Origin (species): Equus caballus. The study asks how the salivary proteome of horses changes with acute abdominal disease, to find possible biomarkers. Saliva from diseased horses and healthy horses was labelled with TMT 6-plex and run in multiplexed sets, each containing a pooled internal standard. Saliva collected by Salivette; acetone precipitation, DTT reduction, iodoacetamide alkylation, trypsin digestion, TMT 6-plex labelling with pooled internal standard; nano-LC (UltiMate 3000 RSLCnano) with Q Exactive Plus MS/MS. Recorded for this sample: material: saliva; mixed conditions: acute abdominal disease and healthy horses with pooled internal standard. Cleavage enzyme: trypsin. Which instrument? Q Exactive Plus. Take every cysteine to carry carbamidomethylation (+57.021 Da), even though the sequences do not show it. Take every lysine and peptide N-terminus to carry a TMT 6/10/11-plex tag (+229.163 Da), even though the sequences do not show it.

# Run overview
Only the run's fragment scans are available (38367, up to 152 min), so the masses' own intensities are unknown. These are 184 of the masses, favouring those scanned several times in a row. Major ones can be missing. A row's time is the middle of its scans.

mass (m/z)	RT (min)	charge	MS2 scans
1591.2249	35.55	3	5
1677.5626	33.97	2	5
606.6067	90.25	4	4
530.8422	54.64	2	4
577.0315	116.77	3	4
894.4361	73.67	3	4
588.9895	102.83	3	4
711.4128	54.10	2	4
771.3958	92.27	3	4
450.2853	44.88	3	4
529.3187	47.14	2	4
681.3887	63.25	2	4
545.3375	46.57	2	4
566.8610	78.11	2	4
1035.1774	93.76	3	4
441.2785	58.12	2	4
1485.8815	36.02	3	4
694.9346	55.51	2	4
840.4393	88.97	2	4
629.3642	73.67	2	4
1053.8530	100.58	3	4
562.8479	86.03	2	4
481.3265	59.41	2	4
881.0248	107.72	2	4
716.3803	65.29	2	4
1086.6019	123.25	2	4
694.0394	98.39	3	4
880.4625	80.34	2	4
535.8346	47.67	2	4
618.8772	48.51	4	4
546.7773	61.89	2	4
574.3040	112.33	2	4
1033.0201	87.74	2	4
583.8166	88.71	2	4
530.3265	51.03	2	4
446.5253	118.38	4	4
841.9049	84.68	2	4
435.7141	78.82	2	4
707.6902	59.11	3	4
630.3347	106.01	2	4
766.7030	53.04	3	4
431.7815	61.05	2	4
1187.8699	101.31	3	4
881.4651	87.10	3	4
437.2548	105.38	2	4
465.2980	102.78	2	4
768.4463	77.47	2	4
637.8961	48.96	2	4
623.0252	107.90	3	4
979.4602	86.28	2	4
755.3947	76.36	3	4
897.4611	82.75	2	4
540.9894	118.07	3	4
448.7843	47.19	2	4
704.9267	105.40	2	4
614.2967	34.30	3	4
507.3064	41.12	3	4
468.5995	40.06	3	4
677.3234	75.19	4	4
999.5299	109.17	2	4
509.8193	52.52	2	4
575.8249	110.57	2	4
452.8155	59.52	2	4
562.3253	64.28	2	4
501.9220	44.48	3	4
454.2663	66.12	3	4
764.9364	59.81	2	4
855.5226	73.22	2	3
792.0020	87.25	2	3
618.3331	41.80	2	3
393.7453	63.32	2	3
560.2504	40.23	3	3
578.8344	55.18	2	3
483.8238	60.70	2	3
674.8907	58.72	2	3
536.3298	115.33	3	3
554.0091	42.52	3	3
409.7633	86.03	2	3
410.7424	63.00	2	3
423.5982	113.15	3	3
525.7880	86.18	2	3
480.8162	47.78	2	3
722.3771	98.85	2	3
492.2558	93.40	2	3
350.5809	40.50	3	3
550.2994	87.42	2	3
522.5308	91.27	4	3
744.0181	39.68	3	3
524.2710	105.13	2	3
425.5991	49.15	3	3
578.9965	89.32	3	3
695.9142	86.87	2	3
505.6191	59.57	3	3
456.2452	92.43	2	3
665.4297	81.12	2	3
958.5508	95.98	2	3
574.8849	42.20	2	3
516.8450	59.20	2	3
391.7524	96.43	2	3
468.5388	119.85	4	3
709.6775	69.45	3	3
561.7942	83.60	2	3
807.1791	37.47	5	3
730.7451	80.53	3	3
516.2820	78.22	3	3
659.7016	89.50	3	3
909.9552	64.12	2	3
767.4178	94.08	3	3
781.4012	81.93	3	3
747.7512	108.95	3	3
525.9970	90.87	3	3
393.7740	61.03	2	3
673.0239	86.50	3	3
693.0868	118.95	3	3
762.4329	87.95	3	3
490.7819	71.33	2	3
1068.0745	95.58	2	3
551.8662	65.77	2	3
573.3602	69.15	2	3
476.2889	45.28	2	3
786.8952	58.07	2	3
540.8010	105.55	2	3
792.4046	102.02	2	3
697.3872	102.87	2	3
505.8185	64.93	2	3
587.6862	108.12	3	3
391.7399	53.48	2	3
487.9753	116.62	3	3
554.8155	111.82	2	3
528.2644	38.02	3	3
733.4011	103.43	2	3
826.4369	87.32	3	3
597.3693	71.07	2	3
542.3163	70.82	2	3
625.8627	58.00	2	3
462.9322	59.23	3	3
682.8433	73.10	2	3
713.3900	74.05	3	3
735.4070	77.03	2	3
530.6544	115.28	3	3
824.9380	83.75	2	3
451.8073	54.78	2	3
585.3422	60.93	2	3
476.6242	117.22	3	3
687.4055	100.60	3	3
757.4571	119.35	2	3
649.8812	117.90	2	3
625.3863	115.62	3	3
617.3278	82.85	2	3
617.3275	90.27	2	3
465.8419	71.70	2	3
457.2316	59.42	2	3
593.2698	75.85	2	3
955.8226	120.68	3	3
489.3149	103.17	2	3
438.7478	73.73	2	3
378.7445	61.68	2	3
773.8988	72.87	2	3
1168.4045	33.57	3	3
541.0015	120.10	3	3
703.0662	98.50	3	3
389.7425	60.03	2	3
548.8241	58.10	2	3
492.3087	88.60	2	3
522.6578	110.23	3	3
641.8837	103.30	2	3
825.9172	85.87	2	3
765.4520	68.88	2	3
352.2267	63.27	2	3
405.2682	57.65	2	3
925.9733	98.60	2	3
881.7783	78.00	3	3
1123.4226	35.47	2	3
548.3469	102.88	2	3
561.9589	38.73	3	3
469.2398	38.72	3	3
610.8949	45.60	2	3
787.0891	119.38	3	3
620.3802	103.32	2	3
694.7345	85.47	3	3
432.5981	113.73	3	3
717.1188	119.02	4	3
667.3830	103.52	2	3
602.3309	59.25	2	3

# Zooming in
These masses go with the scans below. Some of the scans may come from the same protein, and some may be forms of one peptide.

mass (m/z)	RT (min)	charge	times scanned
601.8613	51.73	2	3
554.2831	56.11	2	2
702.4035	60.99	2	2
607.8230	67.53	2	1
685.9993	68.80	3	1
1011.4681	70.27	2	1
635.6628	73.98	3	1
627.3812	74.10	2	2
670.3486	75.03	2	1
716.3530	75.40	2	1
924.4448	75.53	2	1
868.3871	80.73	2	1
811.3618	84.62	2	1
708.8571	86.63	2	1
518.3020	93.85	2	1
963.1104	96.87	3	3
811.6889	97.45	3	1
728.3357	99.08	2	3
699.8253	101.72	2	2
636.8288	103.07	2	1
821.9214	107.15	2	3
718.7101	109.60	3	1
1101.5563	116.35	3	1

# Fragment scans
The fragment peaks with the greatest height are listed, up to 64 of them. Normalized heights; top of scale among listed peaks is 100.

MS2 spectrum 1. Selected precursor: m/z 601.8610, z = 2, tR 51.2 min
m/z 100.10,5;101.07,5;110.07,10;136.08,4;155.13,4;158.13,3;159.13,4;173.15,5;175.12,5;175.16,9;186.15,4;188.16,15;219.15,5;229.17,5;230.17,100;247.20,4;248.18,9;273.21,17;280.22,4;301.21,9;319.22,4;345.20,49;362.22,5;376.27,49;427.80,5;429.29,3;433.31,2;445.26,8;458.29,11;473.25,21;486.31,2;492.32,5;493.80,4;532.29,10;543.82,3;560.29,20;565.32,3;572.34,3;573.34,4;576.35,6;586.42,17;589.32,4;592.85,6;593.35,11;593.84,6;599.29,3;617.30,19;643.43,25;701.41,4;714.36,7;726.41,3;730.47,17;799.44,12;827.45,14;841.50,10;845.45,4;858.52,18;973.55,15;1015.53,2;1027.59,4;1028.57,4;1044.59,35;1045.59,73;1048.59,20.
Peaks accounted for: 376.27 -> y(1) +K, 586.42 -> y(3) +PI, 643.43 -> y(4) +G, 730.47 -> y(5) +S, 858.52 -> y(6) +Q, 345.20 -> b(1) +D, 473.25 -> b(2) +Q, 560.29 -> b(3) +S, 617.30 -> b(4) +G, 714.36 -> b(5) +P, 827.45 -> b(6) +I, 841.50 -> y(6)-NH3, 599.29 -> b(4)-H2O, 445.26 -> a(2), 532.29 -> a(3), 589.32 -> a(4), 799.44 -> a(6), 592.85 -> precursor-H2O^2, 593.35 -> precursor-NH3^2, 101.07 -> imm. Q, 230.17 -> tag ion
Assignment: DQSGPIK
Match confidence: high
From: Mucin 5AC, oligomeric mucus/gel-forming (A0A9L0SP35)

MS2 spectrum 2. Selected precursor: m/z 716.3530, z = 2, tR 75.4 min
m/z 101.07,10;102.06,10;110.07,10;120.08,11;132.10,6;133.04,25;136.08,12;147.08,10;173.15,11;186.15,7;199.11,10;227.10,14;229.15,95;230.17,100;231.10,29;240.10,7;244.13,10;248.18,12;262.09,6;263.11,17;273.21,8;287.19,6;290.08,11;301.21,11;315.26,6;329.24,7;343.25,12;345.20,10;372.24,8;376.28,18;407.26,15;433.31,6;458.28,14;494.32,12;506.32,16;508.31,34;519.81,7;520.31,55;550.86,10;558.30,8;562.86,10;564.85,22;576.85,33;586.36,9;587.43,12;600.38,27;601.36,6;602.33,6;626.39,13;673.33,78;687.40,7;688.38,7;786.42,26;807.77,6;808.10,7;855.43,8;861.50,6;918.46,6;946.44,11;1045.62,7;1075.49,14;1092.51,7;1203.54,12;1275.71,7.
Peaks accounted for: 132.10 -> y(1) +L, 229.15 -> y(2) +P, 301.21 -> b(1) +A, 372.24 -> b(2) +A, 673.33 -> b(5) +GED, 786.42 -> b(6) +I, 946.44 -> b(7) +C, 1075.49 -> b(8) +E, 1203.54 -> b(9) +Q, 273.21 -> a(1), 918.46 -> a(7), 101.07 -> imm. Q, 102.06 -> imm. E, 133.04 -> imm. C(cam), 230.17 -> tag ion
Assignment: AAGEDICEQPL
Match confidence: very high
From: Mucin 5AC, oligomeric mucus/gel-forming (A0A9L0SP35)

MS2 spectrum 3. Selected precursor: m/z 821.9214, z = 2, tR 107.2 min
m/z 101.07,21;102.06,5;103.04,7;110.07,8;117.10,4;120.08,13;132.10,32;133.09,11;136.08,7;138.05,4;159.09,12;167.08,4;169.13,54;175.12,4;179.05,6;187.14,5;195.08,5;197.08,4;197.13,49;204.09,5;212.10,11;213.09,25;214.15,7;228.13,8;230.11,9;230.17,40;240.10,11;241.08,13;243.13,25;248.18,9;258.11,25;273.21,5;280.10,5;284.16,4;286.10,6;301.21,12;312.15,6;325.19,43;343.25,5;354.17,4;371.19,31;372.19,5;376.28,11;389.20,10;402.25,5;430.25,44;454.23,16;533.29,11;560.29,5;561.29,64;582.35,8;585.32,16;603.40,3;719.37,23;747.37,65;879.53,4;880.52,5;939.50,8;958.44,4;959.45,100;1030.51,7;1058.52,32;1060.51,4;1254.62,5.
Peaks accounted for: 132.10 -> y(1) +L, 389.20 -> y(3) +QE, 585.32 -> y(5) +PV, 301.21 -> b(1) +A, 430.25 -> b(2) +E, 561.29 -> b(3) +M, 747.37 -> b(4) +W, 959.45 -> b(6) +PD, 1058.52 -> b(7) +V, 243.13 -> y(2)-H2O, 371.19 -> y(3)-H2O, 273.21 -> a(1), 402.25 -> a(2), 533.29 -> a(3), 719.37 -> a(4), 169.13 -> int VP-CO, 197.13 -> int VP, 213.09 -> int PD, 228.13 -> int VQ, 230.11 -> int QE-CO, 240.10 -> int QE-H2O, 258.11 -> int QE, 312.15 -> int PDV, 325.19 -> int PVQ, 454.23 -> int PVQE, 101.07 -> imm. Q, 102.06 -> imm. E, 159.09 -> imm. W, 230.17 -> tag ion
Assignment: AEMWPDVPVQEL
Match confidence: very high
From: Mucin 5AC, oligomeric mucus/gel-forming (A0A9L0SP35)

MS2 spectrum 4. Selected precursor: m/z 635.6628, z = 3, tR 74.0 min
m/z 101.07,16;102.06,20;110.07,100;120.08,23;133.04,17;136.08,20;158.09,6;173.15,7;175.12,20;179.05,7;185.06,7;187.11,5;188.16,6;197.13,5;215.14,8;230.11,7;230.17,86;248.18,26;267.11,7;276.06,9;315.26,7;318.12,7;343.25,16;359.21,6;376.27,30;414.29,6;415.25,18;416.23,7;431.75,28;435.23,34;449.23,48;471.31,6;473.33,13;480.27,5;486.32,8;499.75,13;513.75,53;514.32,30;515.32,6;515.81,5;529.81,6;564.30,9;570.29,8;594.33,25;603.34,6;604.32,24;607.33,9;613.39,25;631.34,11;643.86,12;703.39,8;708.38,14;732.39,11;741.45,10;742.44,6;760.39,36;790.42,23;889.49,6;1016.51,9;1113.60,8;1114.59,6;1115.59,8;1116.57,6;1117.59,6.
Peaks accounted for: 175.12 -> y(1) +R, 604.32 -> y(5), 703.39 -> y(6) +V, 790.42 -> y(7) +S, 889.49 -> y(8) +V, 415.25 -> b(2) +GQ, 514.32 -> b(3) +V, 613.39 -> b(4) +V, 741.45 -> b(5) +Q, 1016.51 -> b(7) +CD, 1115.59 -> b(8) +V, 158.09 -> y(1)-NH3, 318.12 -> y(2)-NH3, 486.32 -> a(3), 101.07 -> imm. Q, 133.04 -> imm. C(cam), 230.17 -> tag ion
Assignment: GQVVQCDVSVGLVCR
Match confidence: high
From: Mucin 5AC, oligomeric mucus/gel-forming (A0A9L0SP35)

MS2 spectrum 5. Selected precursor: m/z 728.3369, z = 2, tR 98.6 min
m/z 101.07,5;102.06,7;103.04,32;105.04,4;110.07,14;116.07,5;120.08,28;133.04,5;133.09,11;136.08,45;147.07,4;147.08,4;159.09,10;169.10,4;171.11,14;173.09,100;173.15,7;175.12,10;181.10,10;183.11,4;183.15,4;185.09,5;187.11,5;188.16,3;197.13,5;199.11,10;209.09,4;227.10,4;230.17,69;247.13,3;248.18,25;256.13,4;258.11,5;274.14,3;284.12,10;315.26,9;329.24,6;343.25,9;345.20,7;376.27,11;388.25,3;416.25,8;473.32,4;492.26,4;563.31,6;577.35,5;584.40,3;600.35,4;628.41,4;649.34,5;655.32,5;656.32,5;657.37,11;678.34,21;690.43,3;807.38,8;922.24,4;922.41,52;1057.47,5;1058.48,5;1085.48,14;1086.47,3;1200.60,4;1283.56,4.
Peaks accounted for: 173.09 -> y(2) +PG, 274.14 -> y(3) +T, 416.25 -> b(1) +W, 563.31 -> b(2) +F, 678.34 -> b(3) +D, 807.38 -> b(4) +E, 922.41 -> b(5) +D, 1085.48 -> b(6) +Y, 1283.56 -> b(8) +PT, 256.13 -> y(3)-H2O, 388.25 -> a(1), 171.11 -> int PT-CO, 181.10 -> int PT-H2O, 199.11 -> int PT, 102.06 -> imm. E, 120.08 -> imm. F, 136.08 -> imm. Y, 159.09 -> imm. W, 230.17 -> tag ion
Assignment: WFDEDYPTPG
Match confidence: very high
From: Mucin 5AC, oligomeric mucus/gel-forming (A0A9L0SP35)

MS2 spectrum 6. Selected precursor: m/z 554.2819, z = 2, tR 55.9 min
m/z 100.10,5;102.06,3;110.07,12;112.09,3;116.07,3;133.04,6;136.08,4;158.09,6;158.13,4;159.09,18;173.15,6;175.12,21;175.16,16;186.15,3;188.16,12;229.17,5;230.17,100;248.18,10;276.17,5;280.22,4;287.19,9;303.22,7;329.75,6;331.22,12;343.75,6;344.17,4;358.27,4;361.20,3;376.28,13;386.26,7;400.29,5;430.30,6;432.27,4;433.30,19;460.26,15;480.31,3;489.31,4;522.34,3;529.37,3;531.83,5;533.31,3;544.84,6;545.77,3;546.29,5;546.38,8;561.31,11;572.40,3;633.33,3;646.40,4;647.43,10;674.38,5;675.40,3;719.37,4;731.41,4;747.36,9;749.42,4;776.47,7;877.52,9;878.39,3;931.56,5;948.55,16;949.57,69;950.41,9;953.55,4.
Peaks accounted for: 175.12 -> y(1) +R, 361.20 -> y(2) +W, 287.19 -> b(1) +G, 386.26 -> b(2) +V, 546.29 -> b(3) +C, 633.33 -> b(4) +S, 747.36 -> b(5) +N, 158.09 -> y(1)-NH3, 344.17 -> y(2)-NH3, 358.27 -> a(2), 719.37 -> a(5), 545.77 -> precursor-NH3^2, 112.09 -> imm. R-NH3, 133.04 -> imm. C(cam), 159.09 -> imm. W, 230.17 -> tag ion
Assignment: GVCSNWR
Match confidence: moderate
From: Mucin 5AC, oligomeric mucus/gel-forming (A0A9L0SP35), if the peptide is right

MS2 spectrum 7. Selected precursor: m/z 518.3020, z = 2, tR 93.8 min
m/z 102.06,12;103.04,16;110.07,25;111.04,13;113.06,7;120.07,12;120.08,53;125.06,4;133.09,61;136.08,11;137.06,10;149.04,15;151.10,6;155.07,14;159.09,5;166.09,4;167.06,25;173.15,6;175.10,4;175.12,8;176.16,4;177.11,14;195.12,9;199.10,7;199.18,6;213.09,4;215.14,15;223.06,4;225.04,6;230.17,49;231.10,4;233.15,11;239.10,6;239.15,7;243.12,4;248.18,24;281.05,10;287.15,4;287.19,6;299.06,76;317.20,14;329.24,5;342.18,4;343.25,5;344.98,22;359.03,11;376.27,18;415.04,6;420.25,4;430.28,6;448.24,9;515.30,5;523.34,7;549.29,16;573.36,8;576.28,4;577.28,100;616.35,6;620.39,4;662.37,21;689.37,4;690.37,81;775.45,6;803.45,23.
Peaks accounted for: 120.07 -> y(1) +T, 233.15 -> y(2) +L, 317.20 -> b(1) +S, 448.24 -> b(2) +M, 577.28 -> b(3) +E, 690.37 -> b(4) +I, 803.45 -> b(5) +I, 102.06 -> y(1)-H2O, 215.14 -> y(2)-H2O, 420.25 -> a(2), 549.29 -> a(3), 662.37 -> a(4), 775.45 -> a(5), 230.17 -> tag ion
Assignment: SMEIILT
Match confidence: very high
From: Mucin 5AC, oligomeric mucus/gel-forming (A0A9L0SP35)

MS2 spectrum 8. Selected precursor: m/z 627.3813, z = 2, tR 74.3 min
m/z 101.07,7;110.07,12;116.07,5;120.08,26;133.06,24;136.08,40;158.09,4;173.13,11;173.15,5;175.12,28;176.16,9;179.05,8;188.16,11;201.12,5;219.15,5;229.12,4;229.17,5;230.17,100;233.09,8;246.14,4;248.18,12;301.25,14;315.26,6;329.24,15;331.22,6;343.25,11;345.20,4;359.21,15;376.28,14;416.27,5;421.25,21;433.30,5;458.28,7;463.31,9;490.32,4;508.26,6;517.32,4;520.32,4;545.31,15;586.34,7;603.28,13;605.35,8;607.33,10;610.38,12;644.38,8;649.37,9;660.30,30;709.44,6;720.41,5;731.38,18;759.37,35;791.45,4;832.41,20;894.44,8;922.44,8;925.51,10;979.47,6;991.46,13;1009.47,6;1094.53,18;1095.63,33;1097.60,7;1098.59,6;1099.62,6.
Peaks accounted for: 376.28 -> y(1) +K, 463.31 -> y(2) +S, 610.38 -> y(3) +F, 709.44 -> y(4) +V, 925.51 -> y(6) +SE, 329.24 -> b(1) +V, 416.27 -> b(2) +S, 545.31 -> b(3) +E, 644.38 -> b(4) +V, 791.45 -> b(5) +F, 301.25 -> a(1), 517.32 -> a(3), 120.08 -> imm. F, 230.17 -> tag ion
Assignment: VSEVFSK
Match confidence: very high
From: Mucin 5AC, oligomeric mucus/gel-forming (A0A9L0SP35)

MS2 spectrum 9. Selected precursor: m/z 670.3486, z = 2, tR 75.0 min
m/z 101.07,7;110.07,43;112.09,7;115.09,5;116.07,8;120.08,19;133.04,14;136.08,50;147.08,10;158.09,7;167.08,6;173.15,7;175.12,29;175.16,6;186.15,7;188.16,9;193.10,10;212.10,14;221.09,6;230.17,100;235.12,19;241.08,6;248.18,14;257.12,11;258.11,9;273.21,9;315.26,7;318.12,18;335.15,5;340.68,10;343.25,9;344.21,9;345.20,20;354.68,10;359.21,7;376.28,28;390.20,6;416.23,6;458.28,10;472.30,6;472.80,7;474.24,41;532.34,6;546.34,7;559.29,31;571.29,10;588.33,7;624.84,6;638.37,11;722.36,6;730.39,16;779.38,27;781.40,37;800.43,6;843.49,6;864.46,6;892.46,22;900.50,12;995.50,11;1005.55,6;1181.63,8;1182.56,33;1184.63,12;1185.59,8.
Peaks accounted for: 175.12 -> y(1) +R, 335.15 -> y(2) +C, 781.40 -> y(6), 995.50 -> y(8) +VD, 345.20 -> b(1) +D, 559.29 -> b(3) +VD, 722.36 -> b(4) +Y, 779.38 -> b(5) +G, 892.46 -> b(6) +L, 1005.55 -> b(7) +I, 158.09 -> y(1)-NH3, 318.12 -> y(2)-NH3, 864.46 -> a(6), 112.09 -> imm. R-NH3, 133.04 -> imm. C(cam), 136.08 -> imm. Y, 230.17 -> tag ion
Assignment: DVDYGLICR
Match confidence: very high
From: Mucin 5AC, oligomeric mucus/gel-forming (A0A9L0SP35)

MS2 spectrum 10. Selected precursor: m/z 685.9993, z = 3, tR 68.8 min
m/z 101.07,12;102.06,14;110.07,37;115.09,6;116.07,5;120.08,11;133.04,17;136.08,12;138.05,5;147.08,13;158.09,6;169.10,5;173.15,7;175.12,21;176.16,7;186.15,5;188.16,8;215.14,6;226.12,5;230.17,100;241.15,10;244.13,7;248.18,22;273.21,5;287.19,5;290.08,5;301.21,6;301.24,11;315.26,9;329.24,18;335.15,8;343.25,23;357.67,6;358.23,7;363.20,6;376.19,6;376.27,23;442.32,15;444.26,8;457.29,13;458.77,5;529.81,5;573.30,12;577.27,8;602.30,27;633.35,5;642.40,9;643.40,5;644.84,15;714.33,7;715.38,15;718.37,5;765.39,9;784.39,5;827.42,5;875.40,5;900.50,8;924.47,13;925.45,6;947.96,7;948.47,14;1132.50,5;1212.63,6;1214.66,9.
Peaks accounted for: 175.12 -> y(1) +R, 335.15 -> y(2) +C, 577.27 -> y(4) +LE, 714.33 -> y(5) +H, 357.67 -> y(5)^2, 827.42 -> y(6) +L, 924.47 -> y(7) +P, 301.21 -> b(1) +A, 358.23 -> b(2) +G, 602.30 -> b(4) +ED, 715.38 -> b(5) +I, 875.40 -> b(6) +C, 1132.50 -> b(8) +EQ, 158.09 -> y(1)-NH3, 273.21 -> a(1), 101.07 -> imm. Q, 102.06 -> imm. E, 110.07 -> imm. H, 133.04 -> imm. C(cam), 230.17 -> tag ion
Assignment: AGEDICEQPLHLECR
Match confidence: very high
From: Mucin 5AC, oligomeric mucus/gel-forming (A0A9L0SP35)

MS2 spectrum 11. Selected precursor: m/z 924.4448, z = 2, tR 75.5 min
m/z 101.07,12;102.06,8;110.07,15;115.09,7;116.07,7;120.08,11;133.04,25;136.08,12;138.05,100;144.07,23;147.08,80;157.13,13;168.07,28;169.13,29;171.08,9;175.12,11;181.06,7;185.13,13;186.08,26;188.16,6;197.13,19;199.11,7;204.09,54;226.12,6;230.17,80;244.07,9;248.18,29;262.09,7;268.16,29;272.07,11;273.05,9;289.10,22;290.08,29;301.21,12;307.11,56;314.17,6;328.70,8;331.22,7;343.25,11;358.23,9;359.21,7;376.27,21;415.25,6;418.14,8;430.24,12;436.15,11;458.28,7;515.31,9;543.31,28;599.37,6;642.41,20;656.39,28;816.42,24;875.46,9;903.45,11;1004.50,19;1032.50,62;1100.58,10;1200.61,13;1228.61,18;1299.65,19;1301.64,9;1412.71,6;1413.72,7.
Peaks accounted for: 147.08 -> y(1) +Q, 307.11 -> y(2) +C, 436.15 -> y(3) +E, 301.21 -> b(1) +A, 358.23 -> b(2) +G, 415.25 -> b(3) +G, 543.31 -> b(4) +Q, 656.39 -> b(5) +L, 816.42 -> b(6) +C, 903.45 -> b(7) +S, 1032.50 -> b(8) +E, 1228.61 -> b(10) +PV, 1299.65 -> b(11) +A, 289.10 -> y(2)-H2O, 290.08 -> y(2)-NH3, 418.14 -> y(3)-H2O, 515.31 -> a(4), 875.46 -> a(7), 1004.50 -> a(8), 268.16 -> int PVA, 314.17 -> int AIE, 101.07 -> imm. Q, 102.06 -> imm. E, 133.04 -> imm. C(cam), 230.17 -> tag ion
Assignment: AGGQLCSEPVAIECQ
Match confidence: very high
From: Mucin 5AC, oligomeric mucus/gel-forming (A0A9L0SP35)

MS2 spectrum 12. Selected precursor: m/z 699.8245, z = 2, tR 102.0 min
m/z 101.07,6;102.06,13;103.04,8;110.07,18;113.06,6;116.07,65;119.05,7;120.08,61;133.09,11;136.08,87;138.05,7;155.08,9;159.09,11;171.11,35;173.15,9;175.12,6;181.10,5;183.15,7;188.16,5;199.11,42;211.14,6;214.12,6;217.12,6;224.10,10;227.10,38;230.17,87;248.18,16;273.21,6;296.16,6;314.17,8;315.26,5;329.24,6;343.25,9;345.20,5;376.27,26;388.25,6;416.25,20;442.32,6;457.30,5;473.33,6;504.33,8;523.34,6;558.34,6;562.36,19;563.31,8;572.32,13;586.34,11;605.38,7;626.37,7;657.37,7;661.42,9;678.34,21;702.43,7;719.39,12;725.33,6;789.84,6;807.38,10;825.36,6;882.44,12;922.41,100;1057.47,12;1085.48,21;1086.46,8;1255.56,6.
Compared with scan 5, the neutral mass is about 57.02 Da lighter. Shared peaks include scan 5's b(1), b(2), b(3), b(4), b(5) and b(6). Moved by the same mass: that scan's y(2) to 116.07 (y(1) here), y(3) to 217.12 (y(2) here).
Peaks accounted for: 116.07 -> y(1) +P, 217.12 -> y(2) +T, 314.17 -> y(3) +P, 416.25 -> b(1) +W, 563.31 -> b(2) +F, 678.34 -> b(3) +D, 807.38 -> b(4) +E, 922.41 -> b(5) +D, 1085.48 -> b(6) +Y, 199.11 -> y(2)-H2O, 296.16 -> y(3)-H2O, 388.25 -> a(1), 1057.47 -> a(6), 102.06 -> imm. E, 120.08 -> imm. F, 136.08 -> imm. Y, 159.09 -> imm. W, 230.17 -> tag ion
Assignment: WFDEDYPTP
Match confidence: very high
From: Mucin 5AC, oligomeric mucus/gel-forming (A0A9L0SP35)

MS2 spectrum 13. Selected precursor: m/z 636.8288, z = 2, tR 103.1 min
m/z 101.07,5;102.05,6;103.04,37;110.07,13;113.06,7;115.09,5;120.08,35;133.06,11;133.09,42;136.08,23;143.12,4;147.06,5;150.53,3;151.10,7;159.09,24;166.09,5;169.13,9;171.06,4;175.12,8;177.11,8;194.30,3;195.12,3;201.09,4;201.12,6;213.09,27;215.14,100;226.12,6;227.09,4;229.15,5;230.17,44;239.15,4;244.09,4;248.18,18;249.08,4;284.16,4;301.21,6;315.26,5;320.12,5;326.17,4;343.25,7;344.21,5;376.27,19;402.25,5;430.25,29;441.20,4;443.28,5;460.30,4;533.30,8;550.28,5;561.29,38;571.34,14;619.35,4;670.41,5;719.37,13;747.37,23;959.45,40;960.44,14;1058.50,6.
Relative to scan 3, this peptide measures about 370.19 Da lighter. The peaks in common include scan 3's b(1), b(2), b(3), b(4), b(6) and b(7). Shifted by that mass: that scan's y(5) to 215.14 (y(2) here).
Peaks accounted for: 215.14 -> y(2) +PV, 301.21 -> b(1) +A, 430.25 -> b(2) +E, 561.29 -> b(3) +M, 747.37 -> b(4) +W, 959.45 -> b(6) +PD, 1058.50 -> b(7) +V, 402.25 -> a(2), 533.30 -> a(3), 102.05 -> imm. E, 159.09 -> imm. W, 230.17 -> tag ion
Assignment: AEMWPDVPV
Match confidence: very high
From: Mucin 5AC, oligomeric mucus/gel-forming (A0A9L0SP35)

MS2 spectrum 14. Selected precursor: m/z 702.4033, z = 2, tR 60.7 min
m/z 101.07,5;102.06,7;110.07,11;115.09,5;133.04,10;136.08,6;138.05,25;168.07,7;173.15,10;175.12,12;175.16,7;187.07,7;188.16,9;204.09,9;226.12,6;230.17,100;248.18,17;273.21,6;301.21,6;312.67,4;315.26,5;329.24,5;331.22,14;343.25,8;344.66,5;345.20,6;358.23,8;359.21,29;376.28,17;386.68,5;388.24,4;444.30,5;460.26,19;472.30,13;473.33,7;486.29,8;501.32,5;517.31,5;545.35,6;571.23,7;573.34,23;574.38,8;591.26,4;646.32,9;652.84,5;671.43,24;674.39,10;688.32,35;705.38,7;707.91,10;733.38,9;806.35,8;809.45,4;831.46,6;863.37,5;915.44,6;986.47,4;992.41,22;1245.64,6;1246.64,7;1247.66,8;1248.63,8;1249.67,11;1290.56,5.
Peaks accounted for: 376.28 -> y(1) +K, 574.38 -> y(3) +PT, 671.43 -> y(4) +P, 831.46 -> y(5) +C, 359.21 -> b(1) +E, 472.30 -> b(2) +L, 573.34 -> b(3) +T, 733.38 -> b(4) +C, 331.22 -> a(1), 444.30 -> a(2), 545.35 -> a(3), 705.38 -> a(4), 102.06 -> imm. E, 133.04 -> imm. C(cam), 230.17 -> tag ion
Assignment: ELTCPPTK
Match confidence: very high
From: Mucin 5AC, oligomeric mucus/gel-forming (A0A9L0SP35)

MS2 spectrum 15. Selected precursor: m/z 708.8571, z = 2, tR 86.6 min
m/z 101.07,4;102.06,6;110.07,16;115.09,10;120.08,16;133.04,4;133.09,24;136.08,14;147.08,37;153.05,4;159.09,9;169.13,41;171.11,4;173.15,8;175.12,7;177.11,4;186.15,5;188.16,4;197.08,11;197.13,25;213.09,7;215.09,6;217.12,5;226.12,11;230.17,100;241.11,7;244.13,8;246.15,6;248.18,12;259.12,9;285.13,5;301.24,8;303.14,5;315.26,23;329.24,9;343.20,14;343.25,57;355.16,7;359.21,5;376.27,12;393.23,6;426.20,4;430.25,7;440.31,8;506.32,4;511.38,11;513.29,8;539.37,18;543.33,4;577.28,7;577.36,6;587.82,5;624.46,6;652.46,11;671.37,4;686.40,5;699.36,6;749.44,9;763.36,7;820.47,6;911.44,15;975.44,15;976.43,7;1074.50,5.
Peaks accounted for: 147.08 -> y(1) +Q, 246.15 -> y(2) +V, 343.20 -> y(3) +P, 430.25 -> b(2) +AE, 577.28 -> b(3) +M(ox), 763.36 -> b(4) +W, 975.44 -> b(6) +PD, 1074.50 -> b(7) +V, 513.29 -> b(3)-CH4SO, 699.36 -> b(4)-CH4SO, 911.44 -> b(6)-CH4SO, 101.07 -> imm. Q, 102.06 -> imm. E, 159.09 -> imm. W, 230.17 -> tag ion
Assignment: AEM(ox)WPDVPVQ
Match confidence: moderate
From: Mucin 5AC, oligomeric mucus/gel-forming (A0A9L0SP35), if the peptide is right

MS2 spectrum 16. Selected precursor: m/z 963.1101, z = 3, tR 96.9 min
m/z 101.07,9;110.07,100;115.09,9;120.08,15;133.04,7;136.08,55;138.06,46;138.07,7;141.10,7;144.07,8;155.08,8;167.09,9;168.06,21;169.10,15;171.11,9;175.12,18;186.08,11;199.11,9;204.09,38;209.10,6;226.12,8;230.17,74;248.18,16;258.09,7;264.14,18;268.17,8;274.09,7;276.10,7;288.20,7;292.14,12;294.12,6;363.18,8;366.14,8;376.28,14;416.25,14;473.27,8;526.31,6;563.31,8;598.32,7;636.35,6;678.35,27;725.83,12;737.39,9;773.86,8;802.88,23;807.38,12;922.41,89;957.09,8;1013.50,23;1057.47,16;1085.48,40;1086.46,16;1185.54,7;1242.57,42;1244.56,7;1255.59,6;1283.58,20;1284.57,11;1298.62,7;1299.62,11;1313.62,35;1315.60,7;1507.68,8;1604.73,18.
Against scan 5, the neutral mass is about 1431.65 Da heavier. Recurring here: scan 5's b(1), b(2), b(3), b(4), b(5), b(6) and b(8). Shifted by that mass: that scan's y(2) to 1604.73 (y(15) here).
Peaks accounted for: 175.12 -> y(1) +R, 288.20 -> y(2) +I, 636.35 -> y(5) +YAN, 737.39 -> y(6) +T, 1013.50 -> y(8) +FE, 1185.54 -> y(10) +GD, 1242.57 -> y(11) +G, 1313.62 -> y(12) +A, 725.83 -> y(13)^2 +H, 1507.68 -> y(14) +G, 1604.73 -> y(15) +P, 802.88 -> y(15)^2, 416.25 -> b(1) +W, 563.31 -> b(2) +F, 678.35 -> b(3) +D, 807.38 -> b(4) +E, 922.41 -> b(5) +D, 1085.48 -> b(6) +Y, 1283.58 -> b(8) +PT, 1255.59 -> a(8), 957.09 -> precursor-H2O^3, 155.08 -> int PG, 171.11 -> int PT-CO, 199.11 -> int PT, 209.10 -> int HA, 292.14 -> int PGH, 363.18 -> int PGHA, 110.07 -> imm. H, 120.08 -> imm. F, 136.08 -> imm. Y, 230.17 -> tag ion
Assignment: WFDEDYPTPGHAGGDFETYANIR
Match confidence: very high
From: Mucin 5AC, oligomeric mucus/gel-forming (A0A9L0SP35)

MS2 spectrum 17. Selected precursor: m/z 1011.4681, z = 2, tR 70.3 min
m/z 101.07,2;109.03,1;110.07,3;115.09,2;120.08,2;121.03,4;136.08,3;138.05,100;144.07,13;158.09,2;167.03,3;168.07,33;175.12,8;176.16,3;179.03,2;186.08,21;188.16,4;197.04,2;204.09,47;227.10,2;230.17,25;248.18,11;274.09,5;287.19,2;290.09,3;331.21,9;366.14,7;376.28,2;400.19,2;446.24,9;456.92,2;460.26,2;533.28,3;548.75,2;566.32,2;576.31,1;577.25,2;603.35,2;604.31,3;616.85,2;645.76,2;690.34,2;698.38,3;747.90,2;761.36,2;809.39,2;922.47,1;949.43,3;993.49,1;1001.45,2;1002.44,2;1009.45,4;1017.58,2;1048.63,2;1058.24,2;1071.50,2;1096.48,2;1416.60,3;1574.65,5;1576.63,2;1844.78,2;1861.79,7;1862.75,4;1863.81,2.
Peaks accounted for: 175.12 -> y(1) +R, 577.25 -> y(4) +CNQ, 690.34 -> y(5) +I, 761.36 -> y(6) +A, 1071.50 -> y(8) +FY, 1416.60 -> y(11) +GCQ, 446.24 -> b(2) +TD, 533.28 -> b(3) +S, 604.31 -> b(4) +A, 949.43 -> b(7) +GCQ, 1096.48 -> b(8) +F, 158.09 -> y(1)-NH3, 400.19 -> y(3)-NH3, 576.31 -> a(4), 1001.45 -> precursor-H2O^2, 101.07 -> imm. Q, 120.08 -> imm. F, 136.08 -> imm. Y, 230.17 -> tag ion
Assignment: TDSAGCQFYAICNQR via the M+2 peak
Match confidence: high
From: Mucin 5AC, oligomeric mucus/gel-forming (A0A9L0SP35)

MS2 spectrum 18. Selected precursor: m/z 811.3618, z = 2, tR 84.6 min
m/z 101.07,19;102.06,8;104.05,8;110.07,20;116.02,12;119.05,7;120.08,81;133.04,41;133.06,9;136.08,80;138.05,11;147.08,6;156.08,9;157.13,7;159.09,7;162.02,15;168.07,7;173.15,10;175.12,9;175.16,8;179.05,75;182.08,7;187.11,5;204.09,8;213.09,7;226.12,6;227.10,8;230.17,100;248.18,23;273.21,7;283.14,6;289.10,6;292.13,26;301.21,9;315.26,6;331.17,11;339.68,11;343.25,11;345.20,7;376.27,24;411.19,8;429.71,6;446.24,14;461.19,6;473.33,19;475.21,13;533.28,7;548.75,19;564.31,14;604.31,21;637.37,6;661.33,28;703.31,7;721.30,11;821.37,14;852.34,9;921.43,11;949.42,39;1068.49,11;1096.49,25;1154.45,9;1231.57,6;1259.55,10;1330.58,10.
Peaks accounted for: 179.05 -> y(1) +C, 292.13 -> y(2) +I, 446.24 -> b(2) +TD, 533.28 -> b(3) +S, 604.31 -> b(4) +A, 661.33 -> b(5) +G, 949.42 -> b(7) +CQ, 1096.49 -> b(8) +F, 1259.55 -> b(9) +Y, 1330.58 -> b(10) +A, 921.43 -> a(7), 289.10 -> int CQ, 101.07 -> imm. Q, 120.08 -> imm. F, 133.04 -> imm. C(cam), 136.08 -> imm. Y, 230.17 -> tag ion
Assignment: TDSAGCQFYAIC
Match confidence: very high
From: Mucin 5AC, oligomeric mucus/gel-forming (A0A9L0SP35)

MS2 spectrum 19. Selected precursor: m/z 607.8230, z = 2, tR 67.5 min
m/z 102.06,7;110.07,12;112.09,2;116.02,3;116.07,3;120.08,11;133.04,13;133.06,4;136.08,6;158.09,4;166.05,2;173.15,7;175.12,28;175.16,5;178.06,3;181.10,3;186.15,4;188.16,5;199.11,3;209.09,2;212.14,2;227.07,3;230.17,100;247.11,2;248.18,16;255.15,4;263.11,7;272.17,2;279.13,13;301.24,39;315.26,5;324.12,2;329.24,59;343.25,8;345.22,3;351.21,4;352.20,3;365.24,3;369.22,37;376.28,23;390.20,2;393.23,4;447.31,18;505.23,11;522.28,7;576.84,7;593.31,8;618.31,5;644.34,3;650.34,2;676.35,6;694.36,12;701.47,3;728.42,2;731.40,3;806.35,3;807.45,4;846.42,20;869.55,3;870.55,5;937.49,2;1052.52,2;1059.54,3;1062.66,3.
Peaks accounted for: 175.12 -> y(1) +R, 272.17 -> y(2) +P, 369.22 -> y(3) +P, 390.20 -> b(1) +C, 505.23 -> b(2) +D, 618.31 -> b(3) +L, 731.40 -> b(4) +I, 846.42 -> b(5) +D, 158.09 -> y(1)-NH3, 255.15 -> y(2)-NH3, 351.21 -> y(3)-H2O, 352.20 -> y(3)-NH3, 112.09 -> imm. R-NH3, 133.04 -> imm. C(cam), 230.17 -> tag ion
Assignment: CDLIDPPR
Match confidence: very high
From: Mucin 5AC, oligomeric mucus/gel-forming (A0A9L0SP35)

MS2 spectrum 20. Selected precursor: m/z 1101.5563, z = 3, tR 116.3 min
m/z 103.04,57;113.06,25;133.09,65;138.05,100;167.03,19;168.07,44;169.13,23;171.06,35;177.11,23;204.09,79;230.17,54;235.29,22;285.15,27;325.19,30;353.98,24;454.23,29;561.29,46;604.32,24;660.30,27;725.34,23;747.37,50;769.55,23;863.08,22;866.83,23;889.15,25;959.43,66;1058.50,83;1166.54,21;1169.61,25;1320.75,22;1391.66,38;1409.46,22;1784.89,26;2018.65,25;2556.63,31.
Peaks accounted for: 604.32 -> y(5), 1391.66 -> y(12), 561.29 -> b(3) +AEM, 747.37 -> b(4) +W, 959.43 -> b(6) +PD, 1058.50 -> b(7) +V, 285.15 -> int GQV, 325.19 -> int PVQ, 454.23 -> int PVQE, 230.17 -> tag ion
Assignment: AEMWPDVPVQELGQVVQCDVSVGLVCR via the M+3 peak
Match confidence: low
From: Mucin 5AC, oligomeric mucus/gel-forming (A0A9L0SP35), if the peptide is right

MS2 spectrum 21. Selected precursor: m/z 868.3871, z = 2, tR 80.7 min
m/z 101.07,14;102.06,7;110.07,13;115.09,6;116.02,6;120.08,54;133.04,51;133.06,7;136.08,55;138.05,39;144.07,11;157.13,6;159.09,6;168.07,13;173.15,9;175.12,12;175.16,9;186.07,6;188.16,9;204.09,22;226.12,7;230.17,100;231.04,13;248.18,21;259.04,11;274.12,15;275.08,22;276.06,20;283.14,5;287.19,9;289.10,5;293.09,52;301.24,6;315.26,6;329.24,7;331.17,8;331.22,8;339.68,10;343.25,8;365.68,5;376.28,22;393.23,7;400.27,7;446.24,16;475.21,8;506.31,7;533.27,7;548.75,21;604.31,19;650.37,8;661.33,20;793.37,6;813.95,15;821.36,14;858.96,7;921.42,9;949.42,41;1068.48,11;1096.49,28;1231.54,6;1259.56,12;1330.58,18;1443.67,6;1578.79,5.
Against scan 18, the neutral mass is about 114.05 Da heavier. The peaks in common include that scan's b(2), b(3), b(4), b(5), b(7), b(8), b(9) and b(10). Moved by the same mass: scan 18's y(1) to 293.09 (y(2) here).
Peaks accounted for: 133.06 -> y(1) +N, 293.09 -> y(2) +C, 331.22 -> b(1) +T, 446.24 -> b(2) +D, 533.27 -> b(3) +S, 604.31 -> b(4) +A, 661.33 -> b(5) +G, 821.36 -> b(6) +C, 949.42 -> b(7) +Q, 1096.49 -> b(8) +F, 1259.56 -> b(9) +Y, 1330.58 -> b(10) +A, 1443.67 -> b(11) +I, 275.08 -> y(2)-H2O, 276.06 -> y(2)-NH3, 793.37 -> a(6), 289.10 -> int AGC, 101.07 -> imm. Q, 120.08 -> imm. F, 133.04 -> imm. C(cam), 136.08 -> imm. Y, 230.17 -> tag ion
Assignment: TDSAGCQFYAICN
Match confidence: very high
From: Mucin 5AC, oligomeric mucus/gel-forming (A0A9L0SP35)

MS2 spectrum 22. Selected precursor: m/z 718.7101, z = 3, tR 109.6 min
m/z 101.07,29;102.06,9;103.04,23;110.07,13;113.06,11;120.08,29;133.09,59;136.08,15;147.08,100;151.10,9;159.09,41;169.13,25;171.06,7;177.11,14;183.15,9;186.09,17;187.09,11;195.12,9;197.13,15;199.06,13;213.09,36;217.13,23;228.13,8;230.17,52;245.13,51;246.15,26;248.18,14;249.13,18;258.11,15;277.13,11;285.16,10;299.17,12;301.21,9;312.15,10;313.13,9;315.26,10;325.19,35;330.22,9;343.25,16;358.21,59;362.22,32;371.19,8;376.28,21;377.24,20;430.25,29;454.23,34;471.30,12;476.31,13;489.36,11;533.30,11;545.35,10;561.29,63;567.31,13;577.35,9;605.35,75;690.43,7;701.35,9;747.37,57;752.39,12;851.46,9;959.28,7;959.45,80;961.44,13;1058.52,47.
Relative to scan 3, the neutral mass is about 511.28 Da heavier. The peaks in common include scan 3's b(1), b(2), b(3), b(4), b(6) and b(7).
Peaks accounted for: 147.08 -> y(1) +Q, 246.15 -> y(2) +V, 301.21 -> b(1) +A, 430.25 -> b(2) +E, 561.29 -> b(3) +M, 747.37 -> b(4) +W, 959.45 -> b(6) +PD, 1058.52 -> b(7) +V, 228.13 -> y(2)-H2O, 533.30 -> a(3), 285.16 -> int GQV, 299.17 -> int LGQ, 312.15 -> int PDV, 325.19 -> int PVQ, 371.19 -> int QEL, 454.23 -> int PVQE, 567.31 -> int PVQEL, 101.07 -> imm. Q, 102.06 -> imm. E, 159.09 -> imm. W, 230.17 -> tag ion
Assignment: AEMWPDVPVQELGQVVQ
Match confidence: very high
From: Mucin 5AC, oligomeric mucus/gel-forming (A0A9L0SP35)

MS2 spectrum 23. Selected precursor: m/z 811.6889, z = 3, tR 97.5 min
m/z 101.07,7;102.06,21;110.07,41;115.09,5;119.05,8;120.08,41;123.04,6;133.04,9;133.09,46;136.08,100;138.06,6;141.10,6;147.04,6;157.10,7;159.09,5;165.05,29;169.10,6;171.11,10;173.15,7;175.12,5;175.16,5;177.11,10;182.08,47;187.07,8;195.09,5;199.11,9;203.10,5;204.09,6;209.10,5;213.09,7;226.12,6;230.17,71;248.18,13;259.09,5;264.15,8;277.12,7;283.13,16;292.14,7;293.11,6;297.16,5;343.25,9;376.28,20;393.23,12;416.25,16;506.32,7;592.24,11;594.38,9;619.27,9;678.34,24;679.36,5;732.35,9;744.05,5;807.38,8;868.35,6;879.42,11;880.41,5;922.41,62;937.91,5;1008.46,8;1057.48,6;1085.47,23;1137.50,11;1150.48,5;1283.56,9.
Relative to scan 16, this peptide measures about 454.26 Da lighter. The peaks in common include that scan's b(1), b(3), b(4), b(5), b(6) and b(8). Moved by the same mass: scan 16's y(5) to 182.08 (y(1) here), y(6) to 283.13 (y(2) here), y(15) to 1150.48 (y(11) here).
Peaks accounted for: 182.08 -> y(1) +Y, 283.13 -> y(2) +T, 1150.48 -> y(11), 416.25 -> b(1) +W, 678.34 -> b(3) +FD, 807.38 -> b(4) +E, 922.41 -> b(5) +D, 1085.47 -> b(6) +Y, 1283.56 -> b(8) +PT, 880.41 -> b(14)^2, 937.91 -> b(15)^2 +D, 1057.48 -> a(6), 171.11 -> int PT-CO, 195.09 -> int GH, 199.11 -> int PT, 209.10 -> int HA, 277.12 -> int FE, 292.14 -> int PGH, 102.06 -> imm. E, 110.07 -> imm. H, 120.08 -> imm. F, 136.08 -> imm. Y, 159.09 -> imm. W, 230.17 -> tag ion
Assignment: WFDEDYPTPGHAGGDFETY
Match confidence: very high
From: Mucin 5AC, oligomeric mucus/gel-forming (A0A9L0SP35)

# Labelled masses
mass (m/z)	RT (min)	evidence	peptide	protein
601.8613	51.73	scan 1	DQSGPIK	Mucin 5AC, oligomeric mucus/gel-forming (A0A9L0SP35)
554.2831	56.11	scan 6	GVCSNWR (uncertain)	Mucin 5AC, oligomeric mucus/gel-forming (A0A9L0SP35), if the peptide is right
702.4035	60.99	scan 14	ELTCPPTK	Mucin 5AC, oligomeric mucus/gel-forming (A0A9L0SP35)
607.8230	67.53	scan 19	CDLIDPPR	Mucin 5AC, oligomeric mucus/gel-forming (A0A9L0SP35)
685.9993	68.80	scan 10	AGEDICEQPLHLECR	Mucin 5AC, oligomeric mucus/gel-forming (A0A9L0SP35)
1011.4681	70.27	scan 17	TDSAGCQFYAICNQR via the M+2 peak	Mucin 5AC, oligomeric mucus/gel-forming (A0A9L0SP35)
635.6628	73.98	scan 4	GQVVQCDVSVGLVCR	Mucin 5AC, oligomeric mucus/gel-forming (A0A9L0SP35)
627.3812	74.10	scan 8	VSEVFSK	Mucin 5AC, oligomeric mucus/gel-forming (A0A9L0SP35)
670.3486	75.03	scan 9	DVDYGLICR	Mucin 5AC, oligomeric mucus/gel-forming (A0A9L0SP35)
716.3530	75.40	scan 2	AAGEDICEQPL	Mucin 5AC, oligomeric mucus/gel-forming (A0A9L0SP35)
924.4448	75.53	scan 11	AGGQLCSEPVAIECQ	Mucin 5AC, oligomeric mucus/gel-forming (A0A9L0SP35)
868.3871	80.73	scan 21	TDSAGCQFYAICN	Mucin 5AC, oligomeric mucus/gel-forming (A0A9L0SP35)
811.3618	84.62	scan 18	TDSAGCQFYAIC	Mucin 5AC, oligomeric mucus/gel-forming (A0A9L0SP35)
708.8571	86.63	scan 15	AEM(ox)WPDVPVQ (uncertain)	Mucin 5AC, oligomeric mucus/gel-forming (A0A9L0SP35), if the peptide is right
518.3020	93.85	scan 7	SMEIILT	Mucin 5AC, oligomeric mucus/gel-forming (A0A9L0SP35)
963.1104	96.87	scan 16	WFDEDYPTPGHAGGDFETYANIR	Mucin 5AC, oligomeric mucus/gel-forming (A0A9L0SP35)
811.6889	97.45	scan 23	WFDEDYPTPGHAGGDFETY	Mucin 5AC, oligomeric mucus/gel-forming (A0A9L0SP35)
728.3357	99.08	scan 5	WFDEDYPTPG	Mucin 5AC, oligomeric mucus/gel-forming (A0A9L0SP35)
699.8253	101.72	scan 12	WFDEDYPTP	Mucin 5AC, oligomeric mucus/gel-forming (A0A9L0SP35)
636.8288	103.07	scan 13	AEMWPDVPV	Mucin 5AC, oligomeric mucus/gel-forming (A0A9L0SP35)
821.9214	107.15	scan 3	AEMWPDVPVQEL	Mucin 5AC, oligomeric mucus/gel-forming (A0A9L0SP35)
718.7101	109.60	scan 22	AEMWPDVPVQELGQVVQ	Mucin 5AC, oligomeric mucus/gel-forming (A0A9L0SP35)
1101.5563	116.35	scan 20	AEMWPDVPVQELGQVVQCDVSVGLVCR via the M+3 peak (uncertain)	Mucin 5AC, oligomeric mucus/gel-forming (A0A9L0SP35), if the peptide is right

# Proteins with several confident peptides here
- Scans 1, 2, 3, 4, 5, 7, 8, 9, 10, 11, 12, 13, 14, 16, 17, 18, 19, 21, 22 and 23: 20 peptides of Mucin 5AC, oligomeric mucus/gel-forming (A0A9L0SP35). These scans cover residues 303-368, 371-377, 477-491, 510-518, 725-739, 768-775, 901-907, 927-933 and 1114-1121 of its 1516 residues. Scans 6, 15 and 20 may belong here too.